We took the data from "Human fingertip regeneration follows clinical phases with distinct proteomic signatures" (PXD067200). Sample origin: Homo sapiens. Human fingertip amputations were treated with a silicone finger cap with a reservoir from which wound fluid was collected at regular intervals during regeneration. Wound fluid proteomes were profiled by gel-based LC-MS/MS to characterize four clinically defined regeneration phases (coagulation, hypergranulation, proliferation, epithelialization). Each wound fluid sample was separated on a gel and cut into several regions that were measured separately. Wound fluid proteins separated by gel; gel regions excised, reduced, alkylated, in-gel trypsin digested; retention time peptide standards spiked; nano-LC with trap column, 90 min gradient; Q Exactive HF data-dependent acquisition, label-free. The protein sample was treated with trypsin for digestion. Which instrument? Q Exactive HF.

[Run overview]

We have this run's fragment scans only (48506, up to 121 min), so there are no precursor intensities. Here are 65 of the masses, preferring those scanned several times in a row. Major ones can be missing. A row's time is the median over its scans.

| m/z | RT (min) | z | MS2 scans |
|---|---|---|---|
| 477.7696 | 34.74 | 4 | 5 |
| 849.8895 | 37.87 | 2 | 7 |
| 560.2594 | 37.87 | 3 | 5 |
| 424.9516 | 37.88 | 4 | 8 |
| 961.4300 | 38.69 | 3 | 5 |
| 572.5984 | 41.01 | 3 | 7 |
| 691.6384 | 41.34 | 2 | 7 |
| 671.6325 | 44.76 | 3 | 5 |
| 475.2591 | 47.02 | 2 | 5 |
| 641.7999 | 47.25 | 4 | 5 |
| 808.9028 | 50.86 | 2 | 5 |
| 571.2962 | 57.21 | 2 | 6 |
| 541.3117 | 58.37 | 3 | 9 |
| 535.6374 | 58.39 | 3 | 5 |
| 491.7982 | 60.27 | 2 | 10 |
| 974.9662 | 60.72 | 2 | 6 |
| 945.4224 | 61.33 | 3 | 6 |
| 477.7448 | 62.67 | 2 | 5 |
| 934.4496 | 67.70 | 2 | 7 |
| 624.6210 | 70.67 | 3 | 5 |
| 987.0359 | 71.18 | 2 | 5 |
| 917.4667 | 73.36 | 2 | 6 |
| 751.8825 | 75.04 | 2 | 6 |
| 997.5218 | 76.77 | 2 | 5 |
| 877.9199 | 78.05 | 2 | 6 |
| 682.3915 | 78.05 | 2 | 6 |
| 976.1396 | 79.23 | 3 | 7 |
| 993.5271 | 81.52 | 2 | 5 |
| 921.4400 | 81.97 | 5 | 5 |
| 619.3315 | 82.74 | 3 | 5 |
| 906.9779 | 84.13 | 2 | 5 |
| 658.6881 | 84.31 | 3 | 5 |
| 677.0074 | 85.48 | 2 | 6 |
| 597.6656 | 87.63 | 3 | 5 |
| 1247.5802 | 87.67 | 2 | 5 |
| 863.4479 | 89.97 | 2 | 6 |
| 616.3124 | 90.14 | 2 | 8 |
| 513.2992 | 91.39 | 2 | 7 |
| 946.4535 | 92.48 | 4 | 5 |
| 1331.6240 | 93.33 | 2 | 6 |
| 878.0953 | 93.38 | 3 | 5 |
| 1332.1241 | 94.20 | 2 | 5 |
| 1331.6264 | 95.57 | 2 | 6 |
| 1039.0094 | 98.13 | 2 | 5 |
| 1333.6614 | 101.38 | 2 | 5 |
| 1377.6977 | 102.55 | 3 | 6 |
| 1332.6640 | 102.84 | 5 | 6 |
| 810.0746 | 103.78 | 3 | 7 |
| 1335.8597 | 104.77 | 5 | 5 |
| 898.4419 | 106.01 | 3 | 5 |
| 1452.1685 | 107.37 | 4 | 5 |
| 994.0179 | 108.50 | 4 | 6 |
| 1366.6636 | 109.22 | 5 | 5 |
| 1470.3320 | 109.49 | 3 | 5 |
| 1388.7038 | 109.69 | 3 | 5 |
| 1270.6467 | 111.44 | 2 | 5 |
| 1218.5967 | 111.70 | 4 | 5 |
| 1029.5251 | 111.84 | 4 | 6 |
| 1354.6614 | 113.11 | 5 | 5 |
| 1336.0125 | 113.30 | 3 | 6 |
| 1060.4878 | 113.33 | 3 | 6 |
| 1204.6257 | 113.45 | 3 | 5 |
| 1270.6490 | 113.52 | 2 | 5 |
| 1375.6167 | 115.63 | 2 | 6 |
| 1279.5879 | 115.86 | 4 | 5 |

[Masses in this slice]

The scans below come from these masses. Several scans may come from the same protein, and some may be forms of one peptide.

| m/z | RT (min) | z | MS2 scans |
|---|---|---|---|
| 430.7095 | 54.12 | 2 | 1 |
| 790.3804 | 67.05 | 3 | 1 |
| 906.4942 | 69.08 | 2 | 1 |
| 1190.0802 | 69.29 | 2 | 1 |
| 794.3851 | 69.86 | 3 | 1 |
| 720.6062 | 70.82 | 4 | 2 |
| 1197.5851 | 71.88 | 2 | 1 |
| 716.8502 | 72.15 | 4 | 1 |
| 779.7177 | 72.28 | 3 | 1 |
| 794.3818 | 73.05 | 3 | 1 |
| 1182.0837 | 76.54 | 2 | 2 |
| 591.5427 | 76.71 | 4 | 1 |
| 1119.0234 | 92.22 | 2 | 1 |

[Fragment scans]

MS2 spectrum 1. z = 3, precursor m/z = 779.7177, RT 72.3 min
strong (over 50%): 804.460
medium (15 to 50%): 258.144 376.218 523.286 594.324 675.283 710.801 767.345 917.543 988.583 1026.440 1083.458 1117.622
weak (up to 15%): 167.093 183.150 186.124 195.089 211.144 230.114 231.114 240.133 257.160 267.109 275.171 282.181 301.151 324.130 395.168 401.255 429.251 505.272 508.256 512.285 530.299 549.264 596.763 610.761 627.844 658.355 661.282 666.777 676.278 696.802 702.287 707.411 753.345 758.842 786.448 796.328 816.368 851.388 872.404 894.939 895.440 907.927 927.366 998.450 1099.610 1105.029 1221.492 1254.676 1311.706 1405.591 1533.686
Candidates:
1) KGDTFSC[+57.0215]MVGHEALPLAFTQK, 99%
Source protein: Immunoglobulin heavy constant alpha 1 (IGHA1, P01876)
Peaks accounted for:
804.460  y7+
710.801  b13++
988.583  y9+
675.283  b12++
1083.458  b10+
376.218  y3+
767.345  b14++
1117.622  y10+
917.543  y8+
1026.440  b9+
523.286  y4+
258.144  y2-NH3+
594.324  y5+
610.761  b11++
282.181  internal-ALP
275.171  y2+
927.366  b8+
301.151  b3+
907.927  b17++
1311.706  y12+
257.160  y2-H2O+
167.093  internal-GH-CO
1533.686  b14+
786.448  y7-H2O+
796.328  b7+
1105.029  y20++
230.114  internal-TQ
872.404  b16++
627.844  y11++
324.130  internal-GHE
195.089  internal-GH
211.144  internal-LP
183.150  internal-LP-CO
530.299  internal-PLAFT
395.168  internal-GHEA
429.251  internal-PLAF
702.287  b13-NH3++
186.124  b2+
707.411  y6+
549.264  b5+
267.109  internal-HE
231.114  internal-MV
895.440  y16++ iso1
505.272  y4-H2O+
1254.676  y11+
658.355  internal-PLAFTQ
1099.610  y10-H2O+
666.777  b12-NH3++
894.939  y16++

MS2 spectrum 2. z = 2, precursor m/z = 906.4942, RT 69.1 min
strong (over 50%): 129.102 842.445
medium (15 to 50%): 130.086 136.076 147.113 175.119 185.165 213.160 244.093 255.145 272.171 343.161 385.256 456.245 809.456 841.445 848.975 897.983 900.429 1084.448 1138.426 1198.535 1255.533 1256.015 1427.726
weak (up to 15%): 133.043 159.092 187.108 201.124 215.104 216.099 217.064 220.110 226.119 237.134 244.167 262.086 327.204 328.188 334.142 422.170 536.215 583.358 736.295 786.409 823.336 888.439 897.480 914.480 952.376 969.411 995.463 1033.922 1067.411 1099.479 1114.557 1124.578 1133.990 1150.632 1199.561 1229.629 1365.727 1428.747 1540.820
Candidates:
1) DVLVRW[+15.9949]LQGSQELPR, 75%
2) other, 25%
Source protein: Immunoglobulin heavy constant alpha 1 (IGHA1, P01876) (or a close relative), if the peptide is right
Peaks accounted for:
848.975  y14++
175.119  y1+
272.171  y2+
385.256  y3+
897.983  parent-NH3++
255.145  y2-NH3+
1427.726  b12+
583.358  b5+
1229.629  y10+
1540.820  b13+
328.188  b3+
215.104  b2+
897.480  parent-H2O++
786.409  y7+
187.108  a2+
914.480  y8+
159.092  Imm-W

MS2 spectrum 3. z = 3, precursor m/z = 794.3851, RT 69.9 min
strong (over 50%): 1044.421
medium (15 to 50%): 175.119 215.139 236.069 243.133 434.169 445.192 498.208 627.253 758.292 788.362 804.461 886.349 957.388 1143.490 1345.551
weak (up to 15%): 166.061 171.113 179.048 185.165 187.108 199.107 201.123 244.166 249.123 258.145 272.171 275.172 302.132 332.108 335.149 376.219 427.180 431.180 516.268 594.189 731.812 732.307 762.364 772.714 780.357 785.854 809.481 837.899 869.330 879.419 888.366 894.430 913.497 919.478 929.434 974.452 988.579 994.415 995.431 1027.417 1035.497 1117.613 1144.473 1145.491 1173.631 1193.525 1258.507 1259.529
Candidates:
1) K[+27.9949]GDTFSC[+57.0215]M[+15.9949]VGHEALPLAFTQK, 30%
2) other, 70%
Source protein: Immunoglobulin heavy constant alpha 1 (IGHA1, P01876), if the peptide is right
Peaks accounted for:
804.461  y7+
788.362  parent-H2O+++
894.430  y16-NH3++
376.219  y3+
258.145  y2-NH3+
988.579  y9+
1117.613  y10+
275.172  y2+

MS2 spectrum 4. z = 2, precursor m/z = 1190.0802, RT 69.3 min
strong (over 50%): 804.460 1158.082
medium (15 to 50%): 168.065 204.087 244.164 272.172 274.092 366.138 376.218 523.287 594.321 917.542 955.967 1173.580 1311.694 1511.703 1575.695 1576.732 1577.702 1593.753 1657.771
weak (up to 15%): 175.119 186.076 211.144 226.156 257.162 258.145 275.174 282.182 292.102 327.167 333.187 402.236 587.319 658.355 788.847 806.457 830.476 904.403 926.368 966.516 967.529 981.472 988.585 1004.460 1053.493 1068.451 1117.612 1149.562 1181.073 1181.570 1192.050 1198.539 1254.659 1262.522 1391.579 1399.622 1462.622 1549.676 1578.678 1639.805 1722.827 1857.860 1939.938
Compared with scan 1, this peptide measures about 42.01 Da heavier. Recurring here: scan 1's y4+, y5+, y7+, y8+, y9+, y10+, y11+ and y12+. Moved by the same mass: that scan's b9+ to 1068.451, b14+ to 1575.695.
Candidates:
1) [+26.0157]-KGDTFSC[+57.0215]M[+15.9949]VGHEALPLAFTQK, 60%
2) other, 40%
Source protein: Immunoglobulin heavy constant alpha 1 (IGHA1, P01876), if the peptide is right
Peaks accounted for:
804.460  y7+
1158.082  parent-CH4SO++
1575.695  b14+
376.218  y3+
523.287  y4+
594.321  y5+
1311.694  y12+
917.542  y8+
1181.570  parent-NH3++
258.145  y2-NH3+
1462.622  b13+
275.174  y2+
658.355  internal-PLAFTQ
1117.612  y10+
1181.073  parent-H2O++
988.585  y9+
257.162  y2-H2O+
327.167  b3+
282.182  internal-ALP
1939.938  b18-CH4SO+
1391.579  b12+
1068.451  b9+
1262.522  b11+
1254.659  y11+

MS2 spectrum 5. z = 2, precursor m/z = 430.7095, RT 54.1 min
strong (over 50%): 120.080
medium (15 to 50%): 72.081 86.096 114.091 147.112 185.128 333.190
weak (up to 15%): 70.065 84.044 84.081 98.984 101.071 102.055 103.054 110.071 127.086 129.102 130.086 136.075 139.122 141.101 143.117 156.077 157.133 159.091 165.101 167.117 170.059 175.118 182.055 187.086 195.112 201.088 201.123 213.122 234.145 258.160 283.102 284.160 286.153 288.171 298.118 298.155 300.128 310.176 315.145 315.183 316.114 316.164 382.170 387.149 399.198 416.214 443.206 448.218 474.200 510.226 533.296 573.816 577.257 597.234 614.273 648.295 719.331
Candidates:
1) [+42.0106]-VAAEDWK, 90%
Source protein: Immunoglobulin heavy constant alpha 1 (IGHA1, P01876) (or a close relative)
Peaks accounted for:
114.091  a1+
72.081  Imm-V
333.190  y2+
185.128  a2+
147.112  y1+
129.102  y1-H2O+
213.122  b2+
159.091  Imm-W
648.295  y5+
84.081  Imm-K-NH3
130.086  y1-NH3+
719.331  y6+
316.114  internal-AED
195.112  b2-H2O+
448.218  y3+
316.164  y2-NH3+
284.160  b3+
84.044  Imm-E-H2O
102.055  Imm-E
387.149  internal-AAED
577.257  y4+
201.088  internal-AE

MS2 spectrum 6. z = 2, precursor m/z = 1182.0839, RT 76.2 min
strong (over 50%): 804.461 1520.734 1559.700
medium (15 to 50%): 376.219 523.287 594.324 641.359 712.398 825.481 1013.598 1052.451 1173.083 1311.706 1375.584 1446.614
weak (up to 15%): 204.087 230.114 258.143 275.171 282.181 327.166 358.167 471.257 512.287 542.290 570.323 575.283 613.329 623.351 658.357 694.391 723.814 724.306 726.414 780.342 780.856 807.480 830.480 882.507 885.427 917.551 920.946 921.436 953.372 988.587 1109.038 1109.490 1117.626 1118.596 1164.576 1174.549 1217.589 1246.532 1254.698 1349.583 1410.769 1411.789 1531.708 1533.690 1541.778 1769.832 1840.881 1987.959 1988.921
Compared with scan 1, this peptide measures about 26.02 Da heavier. Shared peaks include scan 1's y4+, y5+, y7+, y8+, y9+, y10+, y11+ and y12+. Shifted by that mass: scan 1's b3+ to 327.166, b5+ to 575.283, b8+ to 953.372, b9+ to 1052.451, b10+ to 1109.490.
Candidates:
1) [+26.0157]-KGDTFSC[+57.0215]MVGHEALPLAFTQK, 60%
2) other, 40%
Source protein: Immunoglobulin heavy constant alpha 1 (IGHA1, P01876), if the peptide is right
Peaks accounted for:
804.461  y7+
1559.700  b14+
1311.706  y12+
376.219  y3+
523.287  y4+
1052.451  b9+
594.324  y5+
1446.614  b13+
1173.083  parent-H2O++
1375.584  b12+
988.587  y9+
1840.881  b17+
1246.532  b11+
780.342  b14++
917.551  y8+
1769.832  b16+
1117.626  y10+
1109.490  b10+
1987.959  b18+
953.372  b8+
258.143  y2-NH3+
1410.769  y13+
282.181  internal-ALP
920.946  b17++
1531.708  a14+
1254.698  y11+
658.357  internal-PLAFTQ
275.171  y2+
230.114  internal-TQ
1109.038  b20++
723.814  b13++
327.166  b3+
575.283  b5+
885.427  b16++

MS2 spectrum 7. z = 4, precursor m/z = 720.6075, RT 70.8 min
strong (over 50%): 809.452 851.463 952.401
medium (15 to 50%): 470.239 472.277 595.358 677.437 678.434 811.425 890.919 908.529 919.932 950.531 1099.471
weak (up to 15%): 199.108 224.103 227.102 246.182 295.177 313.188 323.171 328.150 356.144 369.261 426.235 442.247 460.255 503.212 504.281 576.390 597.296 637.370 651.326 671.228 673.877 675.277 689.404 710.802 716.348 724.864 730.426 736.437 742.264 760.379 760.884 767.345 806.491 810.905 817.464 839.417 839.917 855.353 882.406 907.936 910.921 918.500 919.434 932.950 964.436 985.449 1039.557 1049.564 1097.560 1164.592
Candidates:
1) KGDTFSC[+57.0215]MVGHEALPLAFTQK[+57.0215]TIDR, 35%
2) other, 65%
Source protein: Immunoglobulin heavy constant alpha 1 (IGHA1, P01876), if the peptide is right
Peaks accounted for:
767.345  b14++
918.500  y7+
817.464  y6+
504.281  y4+
730.426  y12++
710.802  b13++
689.404  y5+
673.877  y11++
716.348  parent-NH3++++
675.277  b12++
907.936  b17++

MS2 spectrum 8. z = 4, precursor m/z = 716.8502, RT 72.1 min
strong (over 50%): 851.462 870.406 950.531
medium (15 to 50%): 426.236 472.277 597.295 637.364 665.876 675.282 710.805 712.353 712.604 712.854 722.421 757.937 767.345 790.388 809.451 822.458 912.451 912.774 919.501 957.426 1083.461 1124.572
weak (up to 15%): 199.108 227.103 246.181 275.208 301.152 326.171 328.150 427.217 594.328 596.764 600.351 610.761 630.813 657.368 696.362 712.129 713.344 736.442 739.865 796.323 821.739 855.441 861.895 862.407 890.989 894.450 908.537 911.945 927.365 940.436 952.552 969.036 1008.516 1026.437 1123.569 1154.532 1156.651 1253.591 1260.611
Candidates:
1) KGDTFSC[+57.0215]MVGHEALPLAFTQK[+42.0106]TIDR, 30%
2) other, 70%
Source protein: Immunoglobulin heavy constant alpha 1 (IGHA1, P01876), if the peptide is right
Peaks accounted for:
912.774  y24+++
712.604  parent-NH3++++
712.854  parent-NH3++++ iso1
712.353  parent-H2O++++
675.282  b12++
710.805  b13++
1083.461  b10+
767.345  b14++
1026.437  b9+
927.365  b8+
610.761  b11++
855.441  y22+++
796.323  b7+
821.739  y21+++
657.368  y5-NH3+
301.152  b3+

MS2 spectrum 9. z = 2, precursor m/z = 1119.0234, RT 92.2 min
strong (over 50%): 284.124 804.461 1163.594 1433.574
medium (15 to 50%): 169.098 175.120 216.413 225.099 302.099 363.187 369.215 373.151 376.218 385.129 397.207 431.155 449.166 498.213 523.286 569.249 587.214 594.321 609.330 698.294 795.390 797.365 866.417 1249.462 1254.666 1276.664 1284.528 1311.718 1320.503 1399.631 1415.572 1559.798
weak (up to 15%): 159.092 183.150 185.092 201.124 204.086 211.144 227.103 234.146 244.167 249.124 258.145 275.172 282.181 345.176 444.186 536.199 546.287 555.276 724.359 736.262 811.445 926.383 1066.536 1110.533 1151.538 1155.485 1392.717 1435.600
Compared with scan 1, this peptide measures about 100.10 Da lighter. Recurring here: scan 1's y2+, y3+, y4+, y5+, y7+, y11+ and y12+. Shifted by that mass: that scan's b5+ to 449.166 (b4+ here), b14+ to 1433.574 (b13+ here).
Candidates:
1) [+27.9949]-GDTFSC[+57.0215]MVGHEALPLAFTQK, 80%
2) GDT[+27.9949]FSC[+57.0215]MVGHEALPLAFTQK, 10%
3) other, 10%
Source protein: Immunoglobulin heavy constant alpha 1 (IGHA1, P01876)
Peaks accounted for (top candidate):
804.461  y7+
1433.574  b13+
376.218  y3+
1311.718  y12+
1320.503  b12+
1415.572  b13-H2O+
449.166  b4+
431.155  b4-H2O+
1249.462  b11+
1254.666  y11+
523.286  y4+
594.321  y5+
302.099  b3+
282.181  internal-ALP
275.172  y2+
536.199  b5+
258.145  y2-NH3+

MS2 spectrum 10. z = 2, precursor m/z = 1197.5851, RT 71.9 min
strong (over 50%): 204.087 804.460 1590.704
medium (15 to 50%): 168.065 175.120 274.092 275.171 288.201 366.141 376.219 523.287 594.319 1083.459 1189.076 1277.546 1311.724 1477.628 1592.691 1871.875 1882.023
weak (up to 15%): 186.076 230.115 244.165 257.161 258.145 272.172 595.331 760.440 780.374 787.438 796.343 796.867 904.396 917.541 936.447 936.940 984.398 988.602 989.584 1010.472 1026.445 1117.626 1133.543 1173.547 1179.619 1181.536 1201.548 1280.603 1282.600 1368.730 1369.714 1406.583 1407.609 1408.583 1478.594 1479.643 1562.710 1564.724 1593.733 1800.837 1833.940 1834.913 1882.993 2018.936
Relative to scan 1, this peptide measures about 57.02 Da heavier. Recurring here: that scan's y2+, y3+, y4+, y5+, y7+, y8+, y9+ and y10+. Shifted by that mass, divided by the ion's charge: scan 1's b14+ to 1590.704, b17++ to 936.447, y11+ to 1311.724, y12+ to 1368.730, y20++ to 1133.543.
Candidates:
1) KGDTFSC[+57.0215]MVGH[+57.0215]EALPLAFTQK, 55%
2) KGDTFSC[+57.0215]M[+57.0215]VGHEALPLAFTQK, 10%
3) other, 35%
Source protein: Immunoglobulin heavy constant alpha 1 (IGHA1, P01876), if the peptide is right
Peaks accounted for (top candidate):
804.460  y7+
1590.704  b14+
1311.724  y11+
376.219  y3+
523.287  y4+
594.319  y5+
1477.628  b13+
1083.459  b10+
1189.076  parent-NH3++
1277.546  b11+
1871.875  b17+
275.171  y2+
258.145  y2-NH3+
917.541  y8+
1368.730  y12+
936.940  b17++ iso1
796.343  b7+
257.161  y2-H2O+
1117.626  y10+
1406.583  b12+
988.602  y9+
1562.710  a14+
1026.445  b9+
1800.837  b16+
936.447  b17++
2018.936  b18+
787.438  y7-NH3+
1133.543  y20++
230.115  internal-TQ

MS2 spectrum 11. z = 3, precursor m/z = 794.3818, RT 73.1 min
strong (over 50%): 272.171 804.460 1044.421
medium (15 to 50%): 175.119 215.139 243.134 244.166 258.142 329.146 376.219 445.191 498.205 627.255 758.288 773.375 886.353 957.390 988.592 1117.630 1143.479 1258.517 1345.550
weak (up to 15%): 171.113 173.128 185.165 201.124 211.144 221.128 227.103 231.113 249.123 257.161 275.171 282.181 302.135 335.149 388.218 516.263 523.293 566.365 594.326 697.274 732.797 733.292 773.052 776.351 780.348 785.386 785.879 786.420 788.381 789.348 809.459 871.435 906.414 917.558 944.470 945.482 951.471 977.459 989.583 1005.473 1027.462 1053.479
Candidates:
1) [+27.9949]-KGDTFSC[+57.0215]M[+15.9949]VGHEALPLAFTQK, 25%
2) K[+27.9949]GDTFSC[+57.0215]M[+15.9949]VGHEALPLAFTQK, 10%
3) other, 65%
Source protein: Immunoglobulin heavy constant alpha 1 (IGHA1, P01876), if the peptide is right
Peaks accounted for (top candidate):
804.460  y7+
329.146  b3+
376.219  y3+
258.142  y2-NH3+
988.592  y9+
1117.630  y10+
697.274  b12++
523.293  y4+
594.326  y5+
282.181  internal-ALP
773.052  parent-CH4SO+++
257.161  y2-H2O+
733.292  b13++ iso1
917.558  y8+
732.797  b13++
789.348  b14++
788.381  parent-H2O+++
275.171  y2+
780.348  b14-H2O++

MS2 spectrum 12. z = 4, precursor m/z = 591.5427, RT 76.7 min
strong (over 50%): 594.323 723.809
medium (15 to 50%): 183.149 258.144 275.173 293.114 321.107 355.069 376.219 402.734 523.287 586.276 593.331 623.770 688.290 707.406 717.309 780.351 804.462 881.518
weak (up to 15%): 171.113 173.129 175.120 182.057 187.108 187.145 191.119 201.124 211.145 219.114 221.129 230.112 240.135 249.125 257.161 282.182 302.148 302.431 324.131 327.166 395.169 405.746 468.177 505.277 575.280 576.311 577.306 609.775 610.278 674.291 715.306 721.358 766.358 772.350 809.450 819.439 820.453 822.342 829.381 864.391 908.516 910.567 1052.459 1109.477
Relative to scan 1, the neutral mass is about 26.01 Da heavier. Recurring here: scan 1's y2+, y3+, y4+, y5+, y6+ and y7+. Moved by the same mass: that scan's b3+ to 327.166, b5+ to 575.280, b7+ to 822.342, b9+ to 1052.459, b10+ to 1109.477.
Candidates:
1) [+26.0157]-KGDTFSC[+57.0215]MVGHEALPLAFTQK, 75%
2) other, 25%
Source protein: Immunoglobulin heavy constant alpha 1 (IGHA1, P01876), if the peptide is right
Peaks accounted for:
594.323  y5+
723.809  b13++
523.287  y4+
780.351  b14++
688.290  b12++
804.462  y7+
376.219  y3+
707.406  y6+
183.149  internal-LP-CO
275.173  y2+
258.144  y2-NH3+
623.770  b11++
402.734  y7++
211.145  internal-LP
257.161  y2-H2O+
230.112  internal-TQ
219.114  internal-AF
1109.477  b10+
505.277  y4-H2O+
191.119  internal-AF-CO
576.311  y5-H2O+
324.131  internal-GHE
395.169  internal-GHEA
1052.459  b9+
822.342  b7+
282.182  internal-ALP
327.166  b3+
221.129  internal-TF-CO
249.125  internal-TF
575.280  b5+

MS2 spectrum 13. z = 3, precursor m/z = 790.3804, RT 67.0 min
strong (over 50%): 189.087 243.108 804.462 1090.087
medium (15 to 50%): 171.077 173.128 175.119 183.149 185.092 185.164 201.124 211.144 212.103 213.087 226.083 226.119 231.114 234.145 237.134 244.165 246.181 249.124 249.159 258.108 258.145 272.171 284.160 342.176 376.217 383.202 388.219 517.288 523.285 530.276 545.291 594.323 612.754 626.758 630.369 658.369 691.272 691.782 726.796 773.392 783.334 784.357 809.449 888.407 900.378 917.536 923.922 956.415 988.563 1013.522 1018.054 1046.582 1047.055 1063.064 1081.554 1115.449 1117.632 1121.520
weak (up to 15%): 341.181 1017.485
Candidates:
1) KGDTFSC[+57.0215]M[+31.9898]VGHEALPLAFTQK, 35%
2) other, 65%
Source protein: Immunoglobulin heavy constant alpha 1 (IGHA1, P01876), if the peptide is right
Peaks accounted for:
804.462  y7+
726.796  b13++
783.334  b14++
691.272  b12++
1115.449  b10+
626.758  b11++
376.217  y3+
988.563  y9+
258.145  y2-NH3+
523.285  y4+
888.407  b16++
917.536  y8+
923.922  b17++
1117.632  y10+
594.323  y5+

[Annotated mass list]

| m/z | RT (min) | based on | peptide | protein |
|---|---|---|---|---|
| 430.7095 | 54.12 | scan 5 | [+42.0106]-VAAEDWK | IGHA1 (or a close relative) |
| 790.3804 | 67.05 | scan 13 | KGDTFSC[+57.0215]M[+31.9898]VGHEALPLAFTQK (only a guess) | IGHA1, if the peptide is right |
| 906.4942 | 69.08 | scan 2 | DVLVRW[+15.9949]LQGSQELPR (uncertain) | IGHA1 (or a close relative), if the peptide is right |
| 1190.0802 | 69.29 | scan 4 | [+26.0157]-KGDTFSC[+57.0215]M[+15.9949]VGHEALPLAFTQK (uncertain) | IGHA1, if the peptide is right |
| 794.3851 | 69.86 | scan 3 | K[+27.9949]GDTFSC[+57.0215]M[+15.9949]VGHEALPLAFTQK (only a guess) | IGHA1, if the peptide is right |
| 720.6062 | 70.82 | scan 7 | KGDTFSC[+57.0215]MVGHEALPLAFTQK[+57.0215]TIDR (only a guess) | IGHA1, if the peptide is right |
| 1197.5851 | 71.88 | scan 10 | KGDTFSC[+57.0215]MVGH[+57.0215]EALPLAFTQK (uncertain) | IGHA1, if the peptide is right |
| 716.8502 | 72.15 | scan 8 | KGDTFSC[+57.0215]MVGHEALPLAFTQK[+42.0106]TIDR (only a guess) | IGHA1, if the peptide is right |
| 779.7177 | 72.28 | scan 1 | KGDTFSC[+57.0215]MVGHEALPLAFTQK | IGHA1 |
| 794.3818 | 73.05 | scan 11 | [+27.9949]-KGDTFSC[+57.0215]M[+15.9949]VGHEALPLAFTQK (only a guess) | IGHA1, if the peptide is right |
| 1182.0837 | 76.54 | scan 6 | [+26.0157]-KGDTFSC[+57.0215]MVGHEALPLAFTQK (uncertain) | IGHA1, if the peptide is right |
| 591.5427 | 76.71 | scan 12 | [+26.0157]-KGDTFSC[+57.0215]MVGHEALPLAFTQK (uncertain) | IGHA1, if the peptide is right |
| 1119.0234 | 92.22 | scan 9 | [+27.9949]-GDTFSC[+57.0215]MVGHEALPLAFTQK (site uncertain) | IGHA1 |

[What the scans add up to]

- Scans 1, 5 and 9: 3 peptides of Immunoglobulin heavy constant alpha 1 (IGHA1, P01876). These scans cover residues 300-327 of its 398 residues. 1 of the peptides could also come from a close relative. Scans 2, 3, 4, 6, 7, 8, 10, 11, 12 and 13 may belong here too.